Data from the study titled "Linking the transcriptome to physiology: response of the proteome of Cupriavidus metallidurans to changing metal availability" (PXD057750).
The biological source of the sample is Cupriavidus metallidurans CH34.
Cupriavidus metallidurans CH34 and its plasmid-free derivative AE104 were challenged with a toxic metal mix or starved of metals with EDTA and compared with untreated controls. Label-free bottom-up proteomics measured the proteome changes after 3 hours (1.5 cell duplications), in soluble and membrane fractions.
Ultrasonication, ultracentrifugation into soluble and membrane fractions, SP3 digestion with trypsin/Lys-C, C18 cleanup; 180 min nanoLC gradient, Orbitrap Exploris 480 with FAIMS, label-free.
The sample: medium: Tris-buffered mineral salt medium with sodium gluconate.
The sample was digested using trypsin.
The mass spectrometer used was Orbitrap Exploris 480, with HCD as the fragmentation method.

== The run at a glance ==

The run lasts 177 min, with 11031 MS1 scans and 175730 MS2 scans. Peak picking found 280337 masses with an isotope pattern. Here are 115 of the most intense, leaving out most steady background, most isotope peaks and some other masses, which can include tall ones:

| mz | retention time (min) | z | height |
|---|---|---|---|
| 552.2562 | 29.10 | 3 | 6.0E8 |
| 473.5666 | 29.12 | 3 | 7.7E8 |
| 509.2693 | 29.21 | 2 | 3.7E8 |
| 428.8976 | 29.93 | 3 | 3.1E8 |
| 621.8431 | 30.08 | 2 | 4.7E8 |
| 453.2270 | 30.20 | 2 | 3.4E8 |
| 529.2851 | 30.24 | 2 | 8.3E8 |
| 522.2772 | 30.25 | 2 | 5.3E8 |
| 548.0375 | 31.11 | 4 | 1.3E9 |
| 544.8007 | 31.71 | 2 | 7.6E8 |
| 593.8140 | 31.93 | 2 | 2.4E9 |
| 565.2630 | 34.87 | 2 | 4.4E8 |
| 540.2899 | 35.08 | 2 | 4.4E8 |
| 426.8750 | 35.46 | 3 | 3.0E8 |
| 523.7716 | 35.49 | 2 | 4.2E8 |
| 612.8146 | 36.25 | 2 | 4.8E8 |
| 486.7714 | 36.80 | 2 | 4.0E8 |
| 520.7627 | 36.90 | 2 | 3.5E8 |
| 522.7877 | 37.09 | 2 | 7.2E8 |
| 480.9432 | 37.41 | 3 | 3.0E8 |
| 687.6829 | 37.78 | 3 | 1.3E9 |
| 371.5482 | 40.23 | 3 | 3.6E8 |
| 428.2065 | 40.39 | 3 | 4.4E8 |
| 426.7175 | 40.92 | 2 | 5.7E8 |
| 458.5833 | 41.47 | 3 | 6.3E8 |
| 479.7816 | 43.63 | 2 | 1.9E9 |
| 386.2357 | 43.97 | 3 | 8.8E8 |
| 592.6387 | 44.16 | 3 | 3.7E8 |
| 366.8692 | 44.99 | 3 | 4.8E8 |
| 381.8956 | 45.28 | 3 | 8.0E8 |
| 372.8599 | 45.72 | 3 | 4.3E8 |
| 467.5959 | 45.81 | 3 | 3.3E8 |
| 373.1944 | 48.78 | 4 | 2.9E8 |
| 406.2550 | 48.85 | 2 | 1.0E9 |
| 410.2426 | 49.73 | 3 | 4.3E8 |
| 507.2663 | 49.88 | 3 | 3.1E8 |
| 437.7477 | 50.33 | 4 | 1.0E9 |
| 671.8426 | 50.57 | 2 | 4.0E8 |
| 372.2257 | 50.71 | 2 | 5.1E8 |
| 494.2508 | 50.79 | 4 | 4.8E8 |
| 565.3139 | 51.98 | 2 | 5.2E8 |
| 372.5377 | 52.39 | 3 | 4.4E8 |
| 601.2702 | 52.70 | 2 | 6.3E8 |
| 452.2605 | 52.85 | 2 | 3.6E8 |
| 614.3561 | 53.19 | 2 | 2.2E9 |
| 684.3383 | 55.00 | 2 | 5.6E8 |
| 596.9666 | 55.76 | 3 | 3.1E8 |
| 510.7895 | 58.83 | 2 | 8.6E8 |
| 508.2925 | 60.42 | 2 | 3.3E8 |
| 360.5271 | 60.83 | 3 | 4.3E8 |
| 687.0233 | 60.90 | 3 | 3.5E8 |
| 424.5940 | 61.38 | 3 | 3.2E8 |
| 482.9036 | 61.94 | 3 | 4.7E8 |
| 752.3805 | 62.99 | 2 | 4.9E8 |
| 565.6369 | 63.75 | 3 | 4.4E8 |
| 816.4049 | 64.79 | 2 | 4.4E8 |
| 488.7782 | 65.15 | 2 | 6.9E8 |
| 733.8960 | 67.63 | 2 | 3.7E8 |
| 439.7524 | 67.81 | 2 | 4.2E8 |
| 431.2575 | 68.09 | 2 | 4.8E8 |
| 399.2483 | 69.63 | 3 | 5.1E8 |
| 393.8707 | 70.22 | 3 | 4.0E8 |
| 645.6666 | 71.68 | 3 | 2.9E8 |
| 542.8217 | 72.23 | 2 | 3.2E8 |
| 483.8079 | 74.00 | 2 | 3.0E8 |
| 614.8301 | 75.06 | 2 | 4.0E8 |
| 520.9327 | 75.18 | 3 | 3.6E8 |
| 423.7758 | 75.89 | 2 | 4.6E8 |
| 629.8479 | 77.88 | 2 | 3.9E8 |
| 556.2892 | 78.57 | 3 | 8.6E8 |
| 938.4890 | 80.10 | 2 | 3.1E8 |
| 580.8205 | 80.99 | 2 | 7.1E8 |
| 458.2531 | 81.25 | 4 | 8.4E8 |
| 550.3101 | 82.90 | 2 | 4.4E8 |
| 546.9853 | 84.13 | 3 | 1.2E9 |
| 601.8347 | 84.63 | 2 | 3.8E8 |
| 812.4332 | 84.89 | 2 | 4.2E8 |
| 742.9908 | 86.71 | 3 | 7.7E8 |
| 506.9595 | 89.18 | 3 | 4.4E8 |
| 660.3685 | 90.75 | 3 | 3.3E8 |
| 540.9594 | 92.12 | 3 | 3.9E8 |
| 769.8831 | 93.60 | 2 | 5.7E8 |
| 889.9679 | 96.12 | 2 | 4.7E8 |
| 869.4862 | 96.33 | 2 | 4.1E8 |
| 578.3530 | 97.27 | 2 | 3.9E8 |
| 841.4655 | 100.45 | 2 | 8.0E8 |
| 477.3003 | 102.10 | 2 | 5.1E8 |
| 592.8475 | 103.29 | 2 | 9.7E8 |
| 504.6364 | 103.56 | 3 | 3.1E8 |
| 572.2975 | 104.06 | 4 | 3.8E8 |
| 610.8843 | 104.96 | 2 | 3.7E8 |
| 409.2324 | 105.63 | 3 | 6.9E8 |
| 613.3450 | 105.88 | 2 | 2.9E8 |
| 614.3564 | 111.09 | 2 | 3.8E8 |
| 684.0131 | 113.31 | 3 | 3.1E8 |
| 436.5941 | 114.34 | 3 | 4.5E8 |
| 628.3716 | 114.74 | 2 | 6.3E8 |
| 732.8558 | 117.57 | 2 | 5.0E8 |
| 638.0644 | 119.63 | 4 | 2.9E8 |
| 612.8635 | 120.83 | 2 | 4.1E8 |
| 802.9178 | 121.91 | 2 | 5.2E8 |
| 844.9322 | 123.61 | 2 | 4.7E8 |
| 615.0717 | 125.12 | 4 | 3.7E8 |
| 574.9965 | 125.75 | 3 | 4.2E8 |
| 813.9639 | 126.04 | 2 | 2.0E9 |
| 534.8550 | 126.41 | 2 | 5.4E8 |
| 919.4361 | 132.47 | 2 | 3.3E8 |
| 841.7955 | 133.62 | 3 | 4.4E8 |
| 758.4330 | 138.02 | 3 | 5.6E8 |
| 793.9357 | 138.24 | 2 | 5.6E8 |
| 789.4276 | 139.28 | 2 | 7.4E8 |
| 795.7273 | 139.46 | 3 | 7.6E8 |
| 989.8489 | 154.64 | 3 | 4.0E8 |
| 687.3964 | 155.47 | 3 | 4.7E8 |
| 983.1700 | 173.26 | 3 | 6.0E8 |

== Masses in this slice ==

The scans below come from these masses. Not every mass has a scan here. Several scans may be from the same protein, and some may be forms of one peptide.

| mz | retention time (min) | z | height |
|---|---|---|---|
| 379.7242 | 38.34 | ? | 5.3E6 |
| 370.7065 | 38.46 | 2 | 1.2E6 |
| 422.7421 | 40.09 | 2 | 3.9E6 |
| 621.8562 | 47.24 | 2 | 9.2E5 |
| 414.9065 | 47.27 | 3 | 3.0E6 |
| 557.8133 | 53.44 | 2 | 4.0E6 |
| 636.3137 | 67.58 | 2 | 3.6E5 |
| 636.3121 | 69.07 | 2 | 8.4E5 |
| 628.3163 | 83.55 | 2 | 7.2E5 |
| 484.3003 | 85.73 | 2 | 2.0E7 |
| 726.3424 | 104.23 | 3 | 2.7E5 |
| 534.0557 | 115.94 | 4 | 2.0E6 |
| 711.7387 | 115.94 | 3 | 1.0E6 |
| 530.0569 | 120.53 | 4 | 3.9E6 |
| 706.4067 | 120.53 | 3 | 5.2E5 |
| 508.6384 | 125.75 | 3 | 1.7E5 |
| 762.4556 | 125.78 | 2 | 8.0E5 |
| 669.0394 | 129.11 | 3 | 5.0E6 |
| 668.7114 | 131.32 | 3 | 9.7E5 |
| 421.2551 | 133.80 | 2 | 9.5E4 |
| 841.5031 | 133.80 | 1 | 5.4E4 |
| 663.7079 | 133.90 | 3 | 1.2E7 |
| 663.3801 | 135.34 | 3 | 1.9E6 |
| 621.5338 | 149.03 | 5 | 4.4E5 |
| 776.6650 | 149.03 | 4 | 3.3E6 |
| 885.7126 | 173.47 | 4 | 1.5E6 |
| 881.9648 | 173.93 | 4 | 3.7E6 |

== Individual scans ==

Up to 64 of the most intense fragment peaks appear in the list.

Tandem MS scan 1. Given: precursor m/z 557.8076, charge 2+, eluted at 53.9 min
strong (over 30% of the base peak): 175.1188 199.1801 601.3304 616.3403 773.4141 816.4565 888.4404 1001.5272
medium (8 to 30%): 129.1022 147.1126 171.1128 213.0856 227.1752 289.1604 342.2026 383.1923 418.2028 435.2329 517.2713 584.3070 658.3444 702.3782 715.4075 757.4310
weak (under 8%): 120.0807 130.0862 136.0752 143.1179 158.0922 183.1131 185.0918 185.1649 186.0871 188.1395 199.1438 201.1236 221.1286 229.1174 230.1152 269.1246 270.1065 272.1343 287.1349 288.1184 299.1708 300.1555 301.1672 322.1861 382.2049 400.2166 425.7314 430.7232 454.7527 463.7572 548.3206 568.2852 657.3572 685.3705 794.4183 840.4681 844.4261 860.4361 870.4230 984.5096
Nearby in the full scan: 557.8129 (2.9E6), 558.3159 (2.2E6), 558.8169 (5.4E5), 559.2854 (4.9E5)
Interpreted peaks:
158.0922 → y1-NH3
175.1188 → y1
183.1131 → internal SI-H2O
185.0918 → internal PS
199.1801 → a2
201.1236 → internal SI
227.1752 → b2
229.1174 → internal LD
270.1065 → internal DAT-H2O
287.1349 → y2-NH3
288.1184 → internal DAT
300.1555 → internal LDA
301.1672 → y5²⁺
342.2026 → b3
400.2166 → y3-NH3
584.3070 → y5-NH3
601.3304 → y5
702.3782 → y6
773.4141 → y7
870.4230 → y8-H2O
888.4404 → y8
1001.5272 → y9
Possible peptides:
1. ILDATPSIER: 99%

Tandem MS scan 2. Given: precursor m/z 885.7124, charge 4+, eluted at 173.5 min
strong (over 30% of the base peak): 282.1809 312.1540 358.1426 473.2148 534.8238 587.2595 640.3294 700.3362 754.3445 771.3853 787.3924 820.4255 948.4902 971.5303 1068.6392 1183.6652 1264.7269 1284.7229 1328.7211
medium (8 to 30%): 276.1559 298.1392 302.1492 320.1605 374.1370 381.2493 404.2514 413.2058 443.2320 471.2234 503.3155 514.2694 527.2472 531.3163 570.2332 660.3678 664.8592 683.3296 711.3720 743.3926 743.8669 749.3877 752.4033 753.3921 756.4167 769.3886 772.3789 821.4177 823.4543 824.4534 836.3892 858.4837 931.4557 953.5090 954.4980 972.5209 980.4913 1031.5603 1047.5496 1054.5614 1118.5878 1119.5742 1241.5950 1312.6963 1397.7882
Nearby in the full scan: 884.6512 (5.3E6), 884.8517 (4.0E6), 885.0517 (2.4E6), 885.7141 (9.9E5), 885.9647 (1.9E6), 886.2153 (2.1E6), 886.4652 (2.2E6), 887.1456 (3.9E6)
Interpreted peaks:
276.1559 → y2
282.1809 → b3
298.1392 → internal APE
302.1492 → internal FPG
312.1540 → internal PVD
358.1426 → internal PEM
381.2493 → b4
413.2058 → internal PVDT
473.2148 → internal PGGFN
527.2472 → internal PVDTN
531.3163 → y5
587.2595 → internal PGGFNN
640.3294 → internal PVDTNL
664.8592 → y13²⁺
711.3720 → b7
749.3877 → y7
820.4255 → y8
824.4534 → b8
931.4557 → y9-NH3
948.4902 → y9
953.5090 → b9-H2O
954.4980 → b9-NH3
971.5303 → b9
1047.5496 → y10
1118.5878 → y11
1264.7269 → y13-CH4SO
1328.7211 → y13
Possible peptides:
1. LAPVDTNLFPGGFNNLAPEMLPLAVQAAM(ox)AAIEK: 90%

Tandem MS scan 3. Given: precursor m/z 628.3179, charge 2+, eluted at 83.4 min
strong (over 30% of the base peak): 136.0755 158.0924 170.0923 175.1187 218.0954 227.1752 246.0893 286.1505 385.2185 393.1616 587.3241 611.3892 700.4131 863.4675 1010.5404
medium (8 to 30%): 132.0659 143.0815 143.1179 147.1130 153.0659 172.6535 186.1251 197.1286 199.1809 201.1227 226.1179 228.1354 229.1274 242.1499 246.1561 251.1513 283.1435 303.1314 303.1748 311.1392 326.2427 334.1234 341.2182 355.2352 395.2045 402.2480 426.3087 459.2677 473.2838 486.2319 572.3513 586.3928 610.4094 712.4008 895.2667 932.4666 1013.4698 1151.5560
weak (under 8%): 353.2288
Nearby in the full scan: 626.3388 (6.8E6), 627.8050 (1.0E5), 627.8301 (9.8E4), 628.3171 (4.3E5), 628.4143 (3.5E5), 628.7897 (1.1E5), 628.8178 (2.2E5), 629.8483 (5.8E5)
Interpreted peaks:
136.0755 → immonium Y
158.0924 → y1-NH3
175.1187 → y1
218.0954 → a2
229.1274 → y2-NH3
242.1499 → internal LQ
246.0893 → b2
246.1561 → y2
283.1435 → internal FY-CO
311.1392 → internal FY
393.1616 → b3
459.2677 → y4
587.3241 → y5
700.4131 → y6
863.4675 → y7
1010.5404 → y8
Possible peptides:
1. NMFYLQNVAR: 99%

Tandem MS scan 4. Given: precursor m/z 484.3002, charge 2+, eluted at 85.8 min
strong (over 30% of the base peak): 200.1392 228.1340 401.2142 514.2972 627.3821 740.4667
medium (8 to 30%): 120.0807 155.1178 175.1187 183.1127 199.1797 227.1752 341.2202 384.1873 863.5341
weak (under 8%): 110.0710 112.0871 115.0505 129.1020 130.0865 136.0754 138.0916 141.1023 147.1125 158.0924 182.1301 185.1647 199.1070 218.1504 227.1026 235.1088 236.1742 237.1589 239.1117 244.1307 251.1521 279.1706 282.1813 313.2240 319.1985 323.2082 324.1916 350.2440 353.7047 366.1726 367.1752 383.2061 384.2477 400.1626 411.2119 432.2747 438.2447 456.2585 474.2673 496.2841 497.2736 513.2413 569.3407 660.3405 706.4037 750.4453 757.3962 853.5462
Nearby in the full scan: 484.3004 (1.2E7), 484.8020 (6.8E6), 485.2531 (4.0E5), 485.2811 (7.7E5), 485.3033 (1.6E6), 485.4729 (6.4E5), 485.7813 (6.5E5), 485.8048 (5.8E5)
Interpreted peaks:
112.0871 → immonium R-NH3
158.0924 → y1-NH3
175.1187 → y1
199.1070 → internal PE-CO
199.1797 → internal LL-CO
200.1392 → a2
227.1026 → internal PE
227.1752 → internal LL
228.1340 → b2
313.2240 → a3
323.2082 → b3-H2O
324.1916 → b3-NH3
341.2202 → b3
383.2061 → y3-H2O
384.1873 → y3-NH3
401.2142 → y3
496.2841 → y4-H2O
497.2736 → y4-NH3
514.2972 → y4
627.3821 → y5
740.4667 → y6
853.5462 → y7
Possible peptides:
1. NLLLIPER: 99%

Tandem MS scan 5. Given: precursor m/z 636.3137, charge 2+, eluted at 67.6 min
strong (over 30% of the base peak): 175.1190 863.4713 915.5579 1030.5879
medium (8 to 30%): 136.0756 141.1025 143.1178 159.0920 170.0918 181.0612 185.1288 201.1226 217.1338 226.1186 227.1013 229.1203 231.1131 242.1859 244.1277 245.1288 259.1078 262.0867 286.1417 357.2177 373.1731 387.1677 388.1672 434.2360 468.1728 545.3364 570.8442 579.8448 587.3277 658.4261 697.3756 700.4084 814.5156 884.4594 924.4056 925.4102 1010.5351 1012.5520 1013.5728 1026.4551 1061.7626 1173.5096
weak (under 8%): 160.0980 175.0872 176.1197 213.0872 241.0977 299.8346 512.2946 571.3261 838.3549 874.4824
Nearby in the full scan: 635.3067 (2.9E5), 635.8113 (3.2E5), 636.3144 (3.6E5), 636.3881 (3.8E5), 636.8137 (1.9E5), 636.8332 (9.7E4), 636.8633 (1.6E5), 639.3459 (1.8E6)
Relative to scan 3, this peptide measures about 15.99 Da heavier. The peaks in common include scan 3's y1, y5, y6, y7 and y8. Moved by the same mass: scan 3's b2 to 262.0867.
Interpreted peaks:
136.0756 → immonium Y
175.1190 → y1
262.0867 → b2
587.3277 → y5
700.4084 → y6
863.4713 → y7
1010.5351 → y8
1026.4551 → b8
Possible peptides:
1. NM(ox)FYLQNVAR: 99%

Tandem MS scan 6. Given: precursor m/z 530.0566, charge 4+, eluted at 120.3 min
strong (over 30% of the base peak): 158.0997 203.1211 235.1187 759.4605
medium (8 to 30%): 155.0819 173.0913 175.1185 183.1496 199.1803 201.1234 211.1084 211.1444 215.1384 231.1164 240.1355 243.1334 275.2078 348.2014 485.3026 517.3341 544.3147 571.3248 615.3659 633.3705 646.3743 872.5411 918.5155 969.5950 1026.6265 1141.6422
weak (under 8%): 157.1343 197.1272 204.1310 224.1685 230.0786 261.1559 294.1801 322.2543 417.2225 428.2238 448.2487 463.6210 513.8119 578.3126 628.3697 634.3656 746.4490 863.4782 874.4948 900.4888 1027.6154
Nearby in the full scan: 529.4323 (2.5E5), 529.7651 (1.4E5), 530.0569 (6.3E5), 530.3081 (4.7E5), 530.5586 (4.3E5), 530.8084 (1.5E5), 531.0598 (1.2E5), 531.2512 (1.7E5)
Interpreted peaks:
155.0819 → internal GP
173.0913 → internal TA
183.1496 → internal PL-CO
197.1272 → internal VP
203.1211 → a2
211.1444 → internal PL
215.1384 → internal IT
231.1164 → b2
235.1187 → internal PH
243.1334 → internal LE
275.2078 → y2
348.2014 → internal PHL
485.3026 → y8²⁺
513.8119 → y9²⁺
517.3341 → y4
571.3248 → y10²⁺
578.3126 → b5
628.3697 → y5-H2O
633.3705 → internal PHLITA
646.3743 → y5
759.4605 → y6
863.4782 → b8
872.5411 → y7
969.5950 → y8
1026.6265 → y9
1141.6422 → y10
Possible peptides:
1. MVPHLITALN(deam)GPLLELEKK: 90%

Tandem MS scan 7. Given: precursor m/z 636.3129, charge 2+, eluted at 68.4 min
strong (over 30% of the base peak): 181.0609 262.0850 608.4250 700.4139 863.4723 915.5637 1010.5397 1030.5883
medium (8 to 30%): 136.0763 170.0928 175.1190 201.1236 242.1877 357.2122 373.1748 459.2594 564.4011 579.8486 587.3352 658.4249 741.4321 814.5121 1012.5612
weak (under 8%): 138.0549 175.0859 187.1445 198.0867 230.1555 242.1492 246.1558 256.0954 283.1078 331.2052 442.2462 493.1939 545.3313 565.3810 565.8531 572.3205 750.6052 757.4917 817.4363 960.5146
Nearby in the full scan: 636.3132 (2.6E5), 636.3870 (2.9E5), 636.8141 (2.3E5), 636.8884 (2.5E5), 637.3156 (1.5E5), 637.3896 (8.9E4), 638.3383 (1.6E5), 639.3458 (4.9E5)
The same precursor as scan 5. Shared peaks include that scan's b2, y1, y6, y7 and y8.
Interpreted peaks:
136.0763 → immonium Y
175.1190 → y1
198.0867 → b2-CH4SO
246.1558 → y2
262.0850 → b2
700.4139 → y6
863.4723 → y7
1010.5397 → y8
Possible peptides:
1. NM(ox)FYLQNVAR: 99%

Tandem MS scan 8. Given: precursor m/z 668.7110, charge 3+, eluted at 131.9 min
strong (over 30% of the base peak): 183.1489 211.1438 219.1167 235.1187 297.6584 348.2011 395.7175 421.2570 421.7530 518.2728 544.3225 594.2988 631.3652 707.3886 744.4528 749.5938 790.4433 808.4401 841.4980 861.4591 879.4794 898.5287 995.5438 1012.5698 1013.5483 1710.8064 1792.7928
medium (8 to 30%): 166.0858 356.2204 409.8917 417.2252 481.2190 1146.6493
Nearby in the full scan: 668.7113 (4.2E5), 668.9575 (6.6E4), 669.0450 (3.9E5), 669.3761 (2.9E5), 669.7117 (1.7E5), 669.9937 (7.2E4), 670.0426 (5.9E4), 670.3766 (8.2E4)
Interpreted peaks:
183.1489 → internal PL-CO
211.1438 → internal PL
219.1167 → a2
235.1187 → internal PH
297.6584 → b5²⁺
348.2011 → internal PHL
356.2204 → internal LLE
395.7175 → b7-H2O²⁺
417.2252 → b4-CH4SO
421.2570 → y7²⁺
481.2190 → b4
518.2728 → y4
594.2988 → b5
631.3652 → y5
707.3886 → b6
744.4528 → y6
790.4433 → b7-H2O
808.4401 → b7
841.4980 → y7
861.4591 → b8-H2O
879.4794 → b8
898.5287 → y8
995.5438 → y9-NH3
1012.5698 → y9
Possible peptides:
1. M(ox)VPHLITALNGPLLELEK: 99%

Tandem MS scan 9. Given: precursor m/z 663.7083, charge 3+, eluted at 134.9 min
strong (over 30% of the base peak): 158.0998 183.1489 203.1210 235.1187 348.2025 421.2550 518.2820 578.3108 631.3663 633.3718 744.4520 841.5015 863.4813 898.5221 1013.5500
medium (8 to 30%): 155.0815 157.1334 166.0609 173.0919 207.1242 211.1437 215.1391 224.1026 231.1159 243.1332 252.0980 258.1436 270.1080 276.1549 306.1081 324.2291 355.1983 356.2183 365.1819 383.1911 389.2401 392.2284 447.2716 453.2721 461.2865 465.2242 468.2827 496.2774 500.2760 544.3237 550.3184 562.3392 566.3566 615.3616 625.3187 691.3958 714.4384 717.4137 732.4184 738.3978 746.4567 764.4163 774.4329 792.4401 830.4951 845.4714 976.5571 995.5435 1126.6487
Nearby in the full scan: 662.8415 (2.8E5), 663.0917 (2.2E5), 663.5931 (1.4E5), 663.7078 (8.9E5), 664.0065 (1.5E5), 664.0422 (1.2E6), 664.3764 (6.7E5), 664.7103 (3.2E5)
Compared with scan 6, this peptide measures about 128.09 Da lighter. Shared peaks include scan 6's b2, b5 and b8. Shifted by that mass: that scan's y4 to 389.2401 (y3 here), y5 to 518.2820 (y4 here), y6 to 631.3663 (y5 here), y7 to 744.4520 (y6 here), y8 to 841.5015 (y7 here).
Interpreted peaks:
155.0815 → internal GP
173.0919 → internal TA
183.1489 → internal PL-CO
203.1210 → a2
207.1242 → internal PH-CO
211.1437 → internal PL
215.1391 → internal IT
231.1159 → b2
235.1187 → internal PH
243.1332 → internal LE
258.1436 → y2-H2O
270.1080 → internal N(deam)GP
276.1549 → y2
324.2291 → internal PLL
348.2025 → internal PHL
356.2183 → internal LLE
383.1911 → internal LN(deam)GP
389.2401 → y3
421.2550 → y7²⁺
447.2716 → internal VPHL
453.2721 → internal PLLE
461.2865 → internal PHLI
465.2242 → b4
500.2760 → y4-H2O
518.2820 → y4
550.3184 → a5
566.3566 → internal PLLEL
578.3108 → b5
631.3663 → y5
633.3718 → internal PHLITA
691.3958 → b6
744.4520 → y6
774.4329 → b7-H2O
792.4401 → b7
841.5015 → y7
845.4714 → b8-H2O
863.4813 → b8
898.5221 → y8
976.5571 → b9
995.5435 → y9-H2O
1013.5500 → y9
Possible peptides:
1. MVPHLITALN(deam)GPLLELEK: 99%

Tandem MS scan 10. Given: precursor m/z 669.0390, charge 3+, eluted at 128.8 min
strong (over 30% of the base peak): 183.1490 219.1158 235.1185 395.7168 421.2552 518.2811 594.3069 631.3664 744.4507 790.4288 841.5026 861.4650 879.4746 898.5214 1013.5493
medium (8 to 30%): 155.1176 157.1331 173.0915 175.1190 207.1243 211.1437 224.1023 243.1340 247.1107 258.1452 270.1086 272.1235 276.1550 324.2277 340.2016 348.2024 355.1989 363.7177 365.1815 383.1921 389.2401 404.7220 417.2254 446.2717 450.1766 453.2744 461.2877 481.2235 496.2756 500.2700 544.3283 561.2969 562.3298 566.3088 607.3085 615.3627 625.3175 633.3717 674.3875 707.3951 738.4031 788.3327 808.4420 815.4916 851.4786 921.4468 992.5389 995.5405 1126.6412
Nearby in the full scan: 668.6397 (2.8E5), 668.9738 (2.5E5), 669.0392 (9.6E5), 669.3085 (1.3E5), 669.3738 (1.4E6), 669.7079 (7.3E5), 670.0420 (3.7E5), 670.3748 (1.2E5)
Compared with scan 8, this peptide measures about 0.98 Da heavier. Recurring here: that scan's b7, b8, y4, y5, y6, y7, y7²⁺ and y8. Moved by the same mass: scan 8's y9 to 1013.5493.
Interpreted peaks:
173.0915 → internal TA
183.1490 → internal PL-CO
207.1243 → internal PH-CO
211.1437 → internal PL
219.1158 → a2
235.1185 → internal PH
243.1340 → internal LE
247.1107 → b2
258.1452 → y2-H2O
270.1086 → internal N(deam)GP
276.1550 → y2
324.2277 → internal PLL
348.2024 → internal PHL
383.1921 → internal LN(deam)GP
389.2401 → y3
395.7168 → b7-H2O²⁺
404.7220 → b7²⁺
417.2254 → b4-CH4SO
421.2552 → y7²⁺
453.2744 → internal PLLE
461.2877 → internal PHLI
481.2235 → b4
500.2700 → y4-H2O
518.2811 → y4
566.3088 → a5
594.3069 → b5
631.3664 → y5
633.3717 → internal PHLITA
707.3951 → b6
744.4507 → y6
790.4288 → b7-H2O
808.4420 → b7
841.5026 → y7
851.4786 → a8
861.4650 → b8-H2O
879.4746 → b8
898.5214 → y8
995.5405 → y9-H2O
1013.5493 → y9
1126.6412 → y10
Possible peptides:
1. M(ox)VPHLITALN(deam)GPLLELEK: 98%

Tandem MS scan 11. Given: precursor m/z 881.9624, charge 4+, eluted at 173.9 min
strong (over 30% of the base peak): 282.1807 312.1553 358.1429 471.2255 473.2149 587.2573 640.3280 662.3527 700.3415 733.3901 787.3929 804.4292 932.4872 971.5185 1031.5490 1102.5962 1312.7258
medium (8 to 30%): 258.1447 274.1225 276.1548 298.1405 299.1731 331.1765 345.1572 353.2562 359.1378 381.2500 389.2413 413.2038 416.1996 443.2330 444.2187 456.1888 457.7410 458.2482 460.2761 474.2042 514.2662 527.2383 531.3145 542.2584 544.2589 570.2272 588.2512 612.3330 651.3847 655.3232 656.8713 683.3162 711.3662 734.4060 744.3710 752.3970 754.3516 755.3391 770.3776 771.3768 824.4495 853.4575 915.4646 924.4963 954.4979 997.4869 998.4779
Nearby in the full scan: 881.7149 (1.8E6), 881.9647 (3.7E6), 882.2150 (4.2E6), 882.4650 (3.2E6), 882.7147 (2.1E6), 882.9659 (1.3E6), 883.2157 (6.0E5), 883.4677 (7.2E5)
Interpreted peaks:
258.1447 → y2-H2O
274.1225 → internal AAM
276.1548 → y2
282.1807 → b3
298.1405 → internal APE
299.1731 → internal NLA
312.1553 → internal PVD
345.1572 → internal AAMA
353.2562 → a4
358.1429 → internal PEM
381.2500 → b4
389.2413 → y3
413.2038 → internal PVDT
457.7410 → y9-H2O²⁺
460.2761 → y4
471.2255 → internal PEML
473.2149 → internal PGGFN
531.3145 → y5
587.2573 → internal PGGFNN
640.3280 → internal PVDTNL
656.8713 → y13²⁺
662.3527 → y6
711.3662 → b7
733.3901 → y7
787.3929 → y8-NH3
804.4292 → y8
824.4495 → b8
915.4646 → y9-NH3
932.4872 → y9
954.4979 → b9-NH3
971.5185 → b9
1031.5490 → y10
1102.5962 → y11
1312.7258 → y13
Possible peptides:
1. LAPVDTNLFPGGFNNLAPEMLPLAVQAAMAAIEK selected as M+1: 65%
2. LAPVDTNLFPGGFN(deam)NLAPEMLPLAVQAAMAAIEK: 10%
3. LAPVDTNLFPGGFNN(deam)LAPEMLPLAVQAAMAAIEK: 10%
Deamidation and a 13C precursor both add about 1 Da.

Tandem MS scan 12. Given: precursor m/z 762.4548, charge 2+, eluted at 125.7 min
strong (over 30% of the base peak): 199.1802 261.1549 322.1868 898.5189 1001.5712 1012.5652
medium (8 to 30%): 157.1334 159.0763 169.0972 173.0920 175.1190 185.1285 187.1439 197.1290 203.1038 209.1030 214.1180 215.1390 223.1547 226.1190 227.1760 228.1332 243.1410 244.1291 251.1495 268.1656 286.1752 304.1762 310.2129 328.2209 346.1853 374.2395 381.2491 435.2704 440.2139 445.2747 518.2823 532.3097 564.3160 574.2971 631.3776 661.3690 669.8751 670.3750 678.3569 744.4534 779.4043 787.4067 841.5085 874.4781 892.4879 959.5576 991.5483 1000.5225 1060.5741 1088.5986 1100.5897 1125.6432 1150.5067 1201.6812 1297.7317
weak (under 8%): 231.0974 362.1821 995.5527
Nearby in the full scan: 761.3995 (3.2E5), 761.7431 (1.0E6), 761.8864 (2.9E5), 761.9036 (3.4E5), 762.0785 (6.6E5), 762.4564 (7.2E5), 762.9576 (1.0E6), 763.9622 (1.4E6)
Compared with scan 9, the neutral mass is about 465.21 Da lighter. The peaks in common include that scan's y4, y5, y6, y7 and y8.
Interpreted peaks:
199.1802 → a2
227.1760 → b2
268.1656 → internal GPL
286.1752 → internal ITA
310.2129 → b3-H2O
328.2209 → b3
381.2491 → b4-H2O
518.2823 → y4
631.3776 → y5
744.4534 → y6
841.5085 → y7
898.5189 → y8
995.5527 → y9-NH3
1012.5652 → y9
1125.6432 → y10
1297.7317 → y12
Possible peptides:
1. LITALNGPLLELEK: 99%

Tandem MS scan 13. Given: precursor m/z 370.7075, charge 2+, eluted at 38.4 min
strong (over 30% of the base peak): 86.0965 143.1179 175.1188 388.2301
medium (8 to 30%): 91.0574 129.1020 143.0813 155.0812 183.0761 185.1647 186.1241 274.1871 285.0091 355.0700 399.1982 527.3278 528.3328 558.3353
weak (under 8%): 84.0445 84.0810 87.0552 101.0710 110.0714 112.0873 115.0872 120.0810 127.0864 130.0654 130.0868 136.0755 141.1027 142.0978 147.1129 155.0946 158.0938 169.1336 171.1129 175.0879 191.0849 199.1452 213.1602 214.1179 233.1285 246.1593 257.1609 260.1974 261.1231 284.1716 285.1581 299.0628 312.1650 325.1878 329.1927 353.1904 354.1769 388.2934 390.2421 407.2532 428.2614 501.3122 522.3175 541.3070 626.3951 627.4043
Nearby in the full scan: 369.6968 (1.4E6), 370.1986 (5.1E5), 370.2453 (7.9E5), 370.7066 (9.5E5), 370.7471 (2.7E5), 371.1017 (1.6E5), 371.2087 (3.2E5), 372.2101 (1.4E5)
Interpreted peaks:
84.0445 → a1
86.0965 → immonium L/I
87.0552 → immonium N
101.0710 → immonium Q
112.0873 → immonium R-NH3
143.1179 → internal GL-CO
155.0812 → a2
158.0938 → y1-NH3
171.1129 → internal GL
175.1188 → y1
183.0761 → b2
186.1241 → internal NV-CO
214.1179 → internal NV
257.1609 → y2-NH3
274.1871 → y2
285.1581 → internal GLN
388.2301 → y3
501.3122 → y4
541.3070 → y5-NH3
558.3353 → y5
Possible peptides:
1. (pyro)-QAGLNVR: 95%

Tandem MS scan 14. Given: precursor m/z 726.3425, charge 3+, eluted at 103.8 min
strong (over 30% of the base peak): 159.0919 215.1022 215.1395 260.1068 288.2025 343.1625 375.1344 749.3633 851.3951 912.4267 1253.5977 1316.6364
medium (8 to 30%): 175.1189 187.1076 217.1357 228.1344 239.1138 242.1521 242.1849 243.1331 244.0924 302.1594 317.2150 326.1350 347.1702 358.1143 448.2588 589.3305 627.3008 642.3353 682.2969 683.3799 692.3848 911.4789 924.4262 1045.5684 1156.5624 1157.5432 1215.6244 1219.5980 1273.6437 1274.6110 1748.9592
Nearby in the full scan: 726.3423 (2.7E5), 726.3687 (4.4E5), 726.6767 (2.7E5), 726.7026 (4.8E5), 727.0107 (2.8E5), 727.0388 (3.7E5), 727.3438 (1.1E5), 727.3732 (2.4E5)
Interpreted peaks:
159.0919 → immonium W
175.1189 → y1
215.1395 → a2
243.1331 → b2
288.2025 → y2
589.3305 → y5
627.3008 → y10²⁺
749.3633 → y6
912.4267 → y7
924.4262 → b7
1156.5624 → y9
1253.5977 → y10
Possible peptides:
1. LEWQEHTPPFYC(cam)SVDLR: 99%

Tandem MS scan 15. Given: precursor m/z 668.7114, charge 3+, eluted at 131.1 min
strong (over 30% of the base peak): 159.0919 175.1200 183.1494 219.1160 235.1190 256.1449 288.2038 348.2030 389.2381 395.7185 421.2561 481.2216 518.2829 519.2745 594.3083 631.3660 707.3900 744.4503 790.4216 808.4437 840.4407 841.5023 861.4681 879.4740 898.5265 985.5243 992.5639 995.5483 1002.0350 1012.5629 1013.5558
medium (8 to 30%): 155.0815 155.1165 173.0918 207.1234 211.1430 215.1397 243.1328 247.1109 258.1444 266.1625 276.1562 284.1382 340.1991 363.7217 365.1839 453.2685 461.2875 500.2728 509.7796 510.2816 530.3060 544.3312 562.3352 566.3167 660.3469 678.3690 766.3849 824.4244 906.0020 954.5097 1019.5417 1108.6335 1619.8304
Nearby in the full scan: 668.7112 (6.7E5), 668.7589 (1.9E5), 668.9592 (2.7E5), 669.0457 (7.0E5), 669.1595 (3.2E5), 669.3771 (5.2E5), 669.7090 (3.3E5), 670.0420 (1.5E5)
Same precursor as scan 8. Shared peaks include scan 8's b8, y4, y5, y6, y7, y7²⁺, y8 and y9.
Interpreted peaks:
155.0815 → internal GP
173.0918 → internal TA
183.1494 → internal PL-CO
207.1234 → internal PH-CO
211.1430 → internal PL
215.1397 → internal IT
219.1160 → a2
235.1190 → internal PH
243.1328 → internal LE
247.1109 → b2
258.1444 → y2-H2O
276.1562 → y2
348.2030 → internal PHL
363.7217 → y6-H2O²⁺
389.2381 → y3
395.7185 → b7-H2O²⁺
421.2561 → y7²⁺
453.2685 → internal PLLE
461.2875 → internal PHLI
481.2216 → b4
500.2728 → y4-H2O
518.2829 → y4
530.3060 → b5-CH4SO
562.3352 → internal PHLIT
594.3083 → b5
631.3660 → y5
678.3690 → b13-H2O²⁺
707.3900 → b6
744.4503 → y6
790.4216 → b7-H2O
808.4437 → b7
841.5023 → y7
861.4681 → b8-H2O
879.4740 → b8
898.5265 → y8
992.5639 → b9
995.5483 → y9-NH3
1012.5629 → y9
1108.6335 → y10-NH3
Possible peptides:
1. M(ox)VPHLITALNGPLLELEK: 99%

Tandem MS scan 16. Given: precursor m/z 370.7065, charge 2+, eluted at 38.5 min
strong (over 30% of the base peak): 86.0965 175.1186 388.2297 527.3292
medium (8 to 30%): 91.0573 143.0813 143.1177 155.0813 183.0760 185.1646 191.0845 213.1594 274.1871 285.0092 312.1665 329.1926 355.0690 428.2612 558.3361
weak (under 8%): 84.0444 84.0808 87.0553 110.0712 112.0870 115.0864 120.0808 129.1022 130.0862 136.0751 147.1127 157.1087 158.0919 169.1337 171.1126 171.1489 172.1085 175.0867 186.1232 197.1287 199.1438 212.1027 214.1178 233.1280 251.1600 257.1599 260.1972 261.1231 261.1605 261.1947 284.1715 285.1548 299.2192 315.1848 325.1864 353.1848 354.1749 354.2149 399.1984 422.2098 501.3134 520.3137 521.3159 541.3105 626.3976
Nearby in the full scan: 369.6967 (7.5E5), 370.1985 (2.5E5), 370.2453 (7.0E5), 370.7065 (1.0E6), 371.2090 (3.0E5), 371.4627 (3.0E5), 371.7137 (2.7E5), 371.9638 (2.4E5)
The same precursor as scan 13 and at about the same time. The peaks in common include that scan's b2, y1, y2, y3, y4 and y5.
Interpreted peaks:
84.0444 → a1
86.0965 → immonium L/I
87.0553 → immonium N
112.0870 → immonium R-NH3
143.1177 → internal GL-CO
155.0813 → a2
157.1087 → y1-H2O
158.0919 → y1-NH3
171.1126 → internal GL
175.1186 → y1
183.0760 → b2
186.1232 → internal NV-CO
212.1027 → a3
214.1178 → internal NV
251.1600 → y4²⁺
257.1599 → y2-NH3
274.1871 → y2
285.1548 → internal GLN
325.1864 → a4
353.1848 → b4
388.2297 → y3
501.3134 → y4
541.3105 → y5-NH3
558.3361 → y5
Possible peptides:
1. (pyro)-QAGLNVR: 99%

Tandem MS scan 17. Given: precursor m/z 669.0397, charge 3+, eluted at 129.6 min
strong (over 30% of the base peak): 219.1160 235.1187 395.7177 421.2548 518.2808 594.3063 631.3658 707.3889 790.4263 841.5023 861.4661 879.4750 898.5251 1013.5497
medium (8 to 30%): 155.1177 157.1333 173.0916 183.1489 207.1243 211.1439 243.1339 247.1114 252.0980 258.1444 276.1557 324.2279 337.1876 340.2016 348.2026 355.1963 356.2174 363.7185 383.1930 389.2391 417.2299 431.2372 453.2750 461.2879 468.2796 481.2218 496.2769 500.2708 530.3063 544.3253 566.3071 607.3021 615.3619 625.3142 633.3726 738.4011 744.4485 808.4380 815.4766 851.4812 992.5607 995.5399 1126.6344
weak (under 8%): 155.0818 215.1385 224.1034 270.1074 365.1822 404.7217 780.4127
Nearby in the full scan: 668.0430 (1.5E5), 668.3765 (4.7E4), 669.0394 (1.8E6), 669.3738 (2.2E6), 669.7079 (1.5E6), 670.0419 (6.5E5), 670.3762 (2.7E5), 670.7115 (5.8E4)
The same precursor as scan 10. Recurring here: that scan's y4, y5, y6, y7, y7²⁺, y8, y9 and y10.
Interpreted peaks:
155.0818 → internal GP
173.0916 → internal TA
183.1489 → internal PL-CO
207.1243 → internal PH-CO
211.1439 → internal PL
215.1385 → internal IT
219.1160 → a2
235.1187 → internal PH
243.1339 → internal LE
247.1114 → b2
258.1444 → y2-H2O
270.1074 → internal N(deam)GP
276.1557 → y2
324.2279 → internal PLL
348.2026 → internal PHL
356.2174 → internal LLE
383.1930 → internal LN(deam)GP
389.2391 → y3
395.7177 → b7-H2O²⁺
404.7217 → b7²⁺
421.2548 → y7²⁺
431.2372 → b8-H2O²⁺
461.2879 → internal PHLI
481.2218 → b4
500.2708 → y4-H2O
518.2808 → y4
530.3063 → b5-CH4SO
566.3071 → a5
594.3063 → b5
631.3658 → y5
633.3726 → internal PHLITA
707.3889 → b6
744.4485 → y6
790.4263 → b7-H2O
808.4380 → b7
815.4766 → b8-CH4SO
841.5023 → y7
851.4812 → a8
861.4661 → b8-H2O
879.4750 → b8
898.5251 → y8
992.5607 → b9
995.5399 → y9-H2O
1013.5497 → y9
1126.6344 → y10
Possible peptides:
1. M(ox)VPHLITALN(deam)GPLLELEK: 98%

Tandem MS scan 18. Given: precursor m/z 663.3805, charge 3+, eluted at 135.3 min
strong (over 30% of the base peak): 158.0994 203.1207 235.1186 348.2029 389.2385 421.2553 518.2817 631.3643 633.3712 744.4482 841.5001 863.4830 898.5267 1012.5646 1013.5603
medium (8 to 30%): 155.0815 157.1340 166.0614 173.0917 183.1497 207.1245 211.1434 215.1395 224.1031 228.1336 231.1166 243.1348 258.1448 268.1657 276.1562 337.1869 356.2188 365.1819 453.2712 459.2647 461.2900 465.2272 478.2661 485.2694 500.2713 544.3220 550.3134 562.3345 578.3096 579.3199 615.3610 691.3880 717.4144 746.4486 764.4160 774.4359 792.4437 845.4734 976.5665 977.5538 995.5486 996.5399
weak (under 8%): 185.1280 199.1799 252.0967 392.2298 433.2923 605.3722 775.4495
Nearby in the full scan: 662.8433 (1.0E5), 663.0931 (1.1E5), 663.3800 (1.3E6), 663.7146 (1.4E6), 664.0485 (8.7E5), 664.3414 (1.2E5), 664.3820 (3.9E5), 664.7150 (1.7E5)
Against scan 9, the neutral mass is about 0.98 Da lighter. Recurring here: scan 9's y2, y3, y4, y5, y6, y7, y7²⁺ and y8. Moved by the same mass: that scan's y9 to 1012.5646.
Interpreted peaks:
155.0815 → internal GP
157.1340 → internal AL-CO
173.0917 → internal TA
183.1497 → internal PL-CO
185.1280 → internal AL
203.1207 → a2
207.1245 → internal PH-CO
211.1434 → internal PL
215.1395 → internal IT
228.1336 → internal LN
231.1166 → b2
235.1186 → internal PH
243.1348 → internal LE
258.1448 → y2-H2O
268.1657 → internal GPL
276.1562 → y2
348.2029 → internal PHL
356.2188 → internal LLE
389.2385 → y3
421.2553 → y7²⁺
453.2712 → internal PLLE
461.2900 → internal PHLI
465.2272 → b4
500.2713 → y4-H2O
518.2817 → y4
550.3134 → a5
562.3345 → internal PHLIT
578.3096 → b5
631.3643 → y5
633.3712 → internal PHLITA
691.3880 → b6
744.4482 → y6
774.4359 → b7-H2O
792.4437 → b7
841.5001 → y7
845.4734 → b8-H2O
863.4830 → b8
898.5267 → y8
976.5665 → b9
995.5486 → y9-NH3
1012.5646 → y9
1013.5603 → y9 M+1
Possible peptides:
1. MVPHLITALNGPLLELEK: 99%

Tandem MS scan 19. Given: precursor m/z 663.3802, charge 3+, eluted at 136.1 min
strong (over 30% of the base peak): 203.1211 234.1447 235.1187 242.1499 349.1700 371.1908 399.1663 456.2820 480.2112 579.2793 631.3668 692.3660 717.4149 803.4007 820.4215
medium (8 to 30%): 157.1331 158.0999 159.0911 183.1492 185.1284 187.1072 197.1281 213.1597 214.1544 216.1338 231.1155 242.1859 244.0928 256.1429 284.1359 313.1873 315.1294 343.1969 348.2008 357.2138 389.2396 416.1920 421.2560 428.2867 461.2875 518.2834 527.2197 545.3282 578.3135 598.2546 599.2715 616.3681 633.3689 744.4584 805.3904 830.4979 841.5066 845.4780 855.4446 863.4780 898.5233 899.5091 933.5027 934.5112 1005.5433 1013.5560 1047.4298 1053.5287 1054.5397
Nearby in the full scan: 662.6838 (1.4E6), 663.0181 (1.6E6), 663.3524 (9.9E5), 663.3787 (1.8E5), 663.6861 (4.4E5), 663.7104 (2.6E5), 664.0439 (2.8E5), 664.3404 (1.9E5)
Same precursor as scan 18. The peaks in common include that scan's b8, y3, y4, y5, y6, y7, y7²⁺ and y8.
Interpreted peaks:
203.1211 → a2
231.1155 → b2
389.2396 → y3
421.2560 → y7²⁺
518.2834 → y4
578.3135 → b5
631.3668 → y5
744.4584 → y6
841.5066 → y7
845.4780 → b8-H2O
863.4780 → b8
898.5233 → y8
Possible peptides:
1. MVPHLITALNGPLLELEK: 99%
Apparently also in the isolation window: LKDVPWDQALQIVMDSK, charge 3, m/z 662.68; its peaks: y2 234.1447, b2 242.1859, y3 349.1700, b3 357.2138, b4 456.2820, y4 480.2112, y5 579.2793, y6 692.3660, y7 820.4215, y8 933.5027

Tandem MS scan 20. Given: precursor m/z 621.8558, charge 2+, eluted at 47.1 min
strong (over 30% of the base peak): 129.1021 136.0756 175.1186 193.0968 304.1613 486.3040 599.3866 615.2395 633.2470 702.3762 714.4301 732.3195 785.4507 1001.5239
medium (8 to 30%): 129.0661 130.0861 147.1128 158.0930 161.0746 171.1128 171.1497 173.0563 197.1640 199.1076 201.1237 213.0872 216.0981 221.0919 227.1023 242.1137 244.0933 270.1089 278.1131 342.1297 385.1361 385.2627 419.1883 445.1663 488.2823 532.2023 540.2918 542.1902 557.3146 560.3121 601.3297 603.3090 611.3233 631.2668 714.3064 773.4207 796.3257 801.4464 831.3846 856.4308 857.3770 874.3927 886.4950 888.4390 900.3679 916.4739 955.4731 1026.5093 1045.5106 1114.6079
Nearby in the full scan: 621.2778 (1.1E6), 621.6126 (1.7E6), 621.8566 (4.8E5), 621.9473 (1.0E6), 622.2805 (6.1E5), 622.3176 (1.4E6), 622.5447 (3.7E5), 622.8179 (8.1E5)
Against scan 1, the neutral mass is about 128.10 Da heavier. The peaks in common include scan 1's y1, y5, y6, y7, y8 and y9.
Interpreted peaks:
158.0930 → y1-NH3
175.1186 → y1
304.1613 → y2
601.3297 → y5
702.3762 → y6
773.4207 → y7
888.4390 → y8
1001.5239 → y9
1114.6079 → y10
Possible peptides:
1. KILDATPSIER: 99%
Apparently also in the isolation window: GYGMGDAGQAMNVAHQQK, charge 3, m/z 621.61; its peaks: y1 147.1128, b2 221.0919, b3 278.1131, y4 540.2918, y5 611.3233, y8 955.4731, y9 1026.5093

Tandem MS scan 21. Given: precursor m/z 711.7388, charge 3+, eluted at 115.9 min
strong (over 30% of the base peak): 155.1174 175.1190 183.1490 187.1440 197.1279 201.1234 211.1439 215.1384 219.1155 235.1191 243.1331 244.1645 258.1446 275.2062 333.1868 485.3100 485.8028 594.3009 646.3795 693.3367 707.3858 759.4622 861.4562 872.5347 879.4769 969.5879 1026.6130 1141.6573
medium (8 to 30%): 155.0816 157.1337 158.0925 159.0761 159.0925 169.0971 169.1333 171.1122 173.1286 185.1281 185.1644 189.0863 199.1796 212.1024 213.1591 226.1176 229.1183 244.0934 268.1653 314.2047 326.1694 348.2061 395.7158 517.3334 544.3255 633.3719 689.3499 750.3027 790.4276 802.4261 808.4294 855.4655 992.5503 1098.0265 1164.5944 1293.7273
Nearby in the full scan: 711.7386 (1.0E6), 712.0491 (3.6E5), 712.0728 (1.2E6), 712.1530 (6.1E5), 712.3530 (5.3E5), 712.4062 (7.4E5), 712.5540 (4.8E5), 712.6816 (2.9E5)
Against scan 6, the neutral mass is about 16.00 Da heavier. The peaks in common include scan 6's y4, y5, y6, y7, y8, y8²⁺, y9 and y10. Shifted by that mass: that scan's b5 to 594.3009, b8 to 879.4769.
Interpreted peaks:
219.1155 → a2
268.1653 → internal GPL
275.2062 → y2
395.7158 → b7-H2O²⁺
485.3100 → y8²⁺
517.3334 → y4
594.3009 → b5
633.3719 → internal PHLITA
646.3795 → y5
707.3858 → b6
759.4622 → y6
790.4276 → b7-H2O
808.4294 → b7
861.4562 → b8-H2O
872.5347 → y7
879.4769 → b8
969.5879 → y8
992.5503 → b9
1026.6130 → y9
1141.6573 → y10
1164.5944 → b11
Possible peptides:
1. M(ox)VPHLITALN(deam)GPLLELEKK: 90%

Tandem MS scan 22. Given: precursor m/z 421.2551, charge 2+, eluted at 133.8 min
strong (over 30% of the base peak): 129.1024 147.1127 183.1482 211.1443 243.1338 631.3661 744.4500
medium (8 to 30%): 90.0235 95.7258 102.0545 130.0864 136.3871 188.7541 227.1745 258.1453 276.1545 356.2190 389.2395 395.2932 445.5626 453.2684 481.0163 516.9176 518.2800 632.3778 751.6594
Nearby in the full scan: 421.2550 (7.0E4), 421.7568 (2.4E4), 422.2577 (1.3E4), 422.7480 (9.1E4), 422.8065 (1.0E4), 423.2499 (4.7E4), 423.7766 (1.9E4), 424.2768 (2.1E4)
Relative to scan 12, this peptide measures about 682.40 Da lighter. Recurring here: scan 12's y4, y5 and y6.
Interpreted peaks:
102.0545 → immonium E
129.1024 → y1-H2O
130.0864 → y1-NH3
147.1127 → y1
183.1482 → a2
211.1443 → b2
227.1745 → internal LL
243.1338 → internal LE
258.1453 → y2-H2O
276.1545 → y2
356.2190 → internal LLE
389.2395 → y3
453.2684 → b4
518.2800 → y4
631.3661 → y5
744.4500 → y6
Possible peptides:
1. PLLELEK: 99%

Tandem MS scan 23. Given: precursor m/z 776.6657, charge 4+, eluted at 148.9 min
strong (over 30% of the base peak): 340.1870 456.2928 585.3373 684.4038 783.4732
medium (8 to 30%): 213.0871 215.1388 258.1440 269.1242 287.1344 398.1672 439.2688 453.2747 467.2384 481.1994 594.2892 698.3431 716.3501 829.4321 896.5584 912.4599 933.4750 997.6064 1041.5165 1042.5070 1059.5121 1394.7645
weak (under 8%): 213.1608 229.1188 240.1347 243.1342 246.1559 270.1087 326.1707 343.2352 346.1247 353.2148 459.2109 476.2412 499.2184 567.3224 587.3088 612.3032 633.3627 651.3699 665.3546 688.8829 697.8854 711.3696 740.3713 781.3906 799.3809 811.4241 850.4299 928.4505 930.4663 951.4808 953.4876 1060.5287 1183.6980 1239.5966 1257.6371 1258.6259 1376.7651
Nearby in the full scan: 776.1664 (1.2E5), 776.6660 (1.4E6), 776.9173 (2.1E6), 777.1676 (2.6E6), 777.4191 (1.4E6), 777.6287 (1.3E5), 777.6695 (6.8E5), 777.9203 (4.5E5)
Interpreted peaks:
213.0871 → internal PD
213.1608 → internal LV
215.1388 → internal IT
229.1188 → internal VE
240.1347 → b3-H2O
243.1342 → internal EI
246.1559 → y2
258.1440 → b3
269.1242 → internal GQT-H2O
270.1087 → internal PDG
287.1344 → internal GQT
326.1707 → internal LPD
340.1870 → internal PIE
346.1247 → internal SEE
353.2148 → b4-H2O
398.1672 → internal PDGQ
439.2688 → y4-NH3
453.2747 → internal PIEL
456.2928 → y4
459.2109 → internal LSEE
499.2184 → internal PDGQT
567.3224 → y5-H2O
585.3373 → y5
587.3088 → b6
612.3032 → internal PDGQTL
651.3699 → internal PTPIEL
665.3546 → internal PIELPD
684.4038 → y6
688.8829 → y13-H2O²⁺
697.8854 → y13²⁺
698.3431 → b7-H2O
716.3501 → b7
783.4732 → y7
811.4241 → b8-H2O
829.4321 → b8
896.5584 → y8
912.4599 → b9-H2O
997.6064 → y9
1041.5165 → b10-H2O
1059.5121 → b10
1376.7651 → y13-H2O
1394.7645 → y13
Possible peptides:
1. LGSLSEEITEPTPIELPDGQTLVVEPLAR: 99%

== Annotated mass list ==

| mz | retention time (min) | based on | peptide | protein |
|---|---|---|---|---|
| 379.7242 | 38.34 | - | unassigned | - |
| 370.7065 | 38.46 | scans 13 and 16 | (pyro)-QAGLNVR | gshA |
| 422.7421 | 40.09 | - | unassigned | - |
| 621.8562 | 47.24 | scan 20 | KILDATPSIER | gshA |
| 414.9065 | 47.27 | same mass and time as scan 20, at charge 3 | KILDATPSIER | gshA |
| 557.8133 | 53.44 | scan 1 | ILDATPSIER | gshA |
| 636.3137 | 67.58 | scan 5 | NM(ox)FYLQNVAR | gshA |
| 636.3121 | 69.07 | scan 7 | NM(ox)FYLQNVAR | gshA |
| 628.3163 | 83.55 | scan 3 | NMFYLQNVAR | gshA |
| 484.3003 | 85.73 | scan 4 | NLLLIPER | gshA |
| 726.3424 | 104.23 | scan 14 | LEWQEHTPPFYC(cam)SVDLR | gshA |
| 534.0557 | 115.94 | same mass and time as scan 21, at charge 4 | M(ox)VPHLITALN(deam)GPLLELEKK | gshA |
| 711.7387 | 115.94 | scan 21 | M(ox)VPHLITALN(deam)GPLLELEKK | gshA |
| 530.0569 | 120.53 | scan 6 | MVPHLITALN(deam)GPLLELEKK | gshA |
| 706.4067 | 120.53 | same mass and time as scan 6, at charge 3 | MVPHLITALN(deam)GPLLELEKK | gshA |
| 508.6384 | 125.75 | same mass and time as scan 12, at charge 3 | LITALNGPLLELEK | gshA |
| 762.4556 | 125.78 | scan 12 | LITALNGPLLELEK | gshA |
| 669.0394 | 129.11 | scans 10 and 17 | M(ox)VPHLITALN(deam)GPLLELEK | gshA |
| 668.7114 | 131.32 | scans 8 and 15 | M(ox)VPHLITALNGPLLELEK | gshA |
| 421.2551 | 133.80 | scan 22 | PLLELEK | gshA |
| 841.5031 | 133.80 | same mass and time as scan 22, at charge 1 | PLLELEK | gshA |
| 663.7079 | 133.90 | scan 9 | MVPHLITALN(deam)GPLLELEK | gshA |
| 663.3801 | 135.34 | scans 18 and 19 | MVPHLITALNGPLLELEK | gshA |
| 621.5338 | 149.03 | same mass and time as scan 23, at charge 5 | LGSLSEEITEPTPIELPDGQTLVVEPLAR | gshA |
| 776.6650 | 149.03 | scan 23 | LGSLSEEITEPTPIELPDGQTLVVEPLAR | gshA |
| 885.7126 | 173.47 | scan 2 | LAPVDTNLFPGGFNNLAPEMLPLAVQAAM(ox)AAIEK | gshA |
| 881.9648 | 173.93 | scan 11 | LAPVDTNLFPGGFNNLAPEMLPLAVQAAMAAIEK selected as M+1 (uncertain) | gshA |

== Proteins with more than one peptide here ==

- Scans 1, 2, 3, 4, 5, 6, 7, 8, 9, 10, 11, 12, 13, 14, 15, 16, 17, 18, 19, 20, 21, 22 and 23: 12 peptides of Glutamate-cysteine ligase (gshA, Q1LRU8). These scans cover residues 1-29, 33-49, 55-88, 95-102, 106-115 and 122-157 of its 431 residues.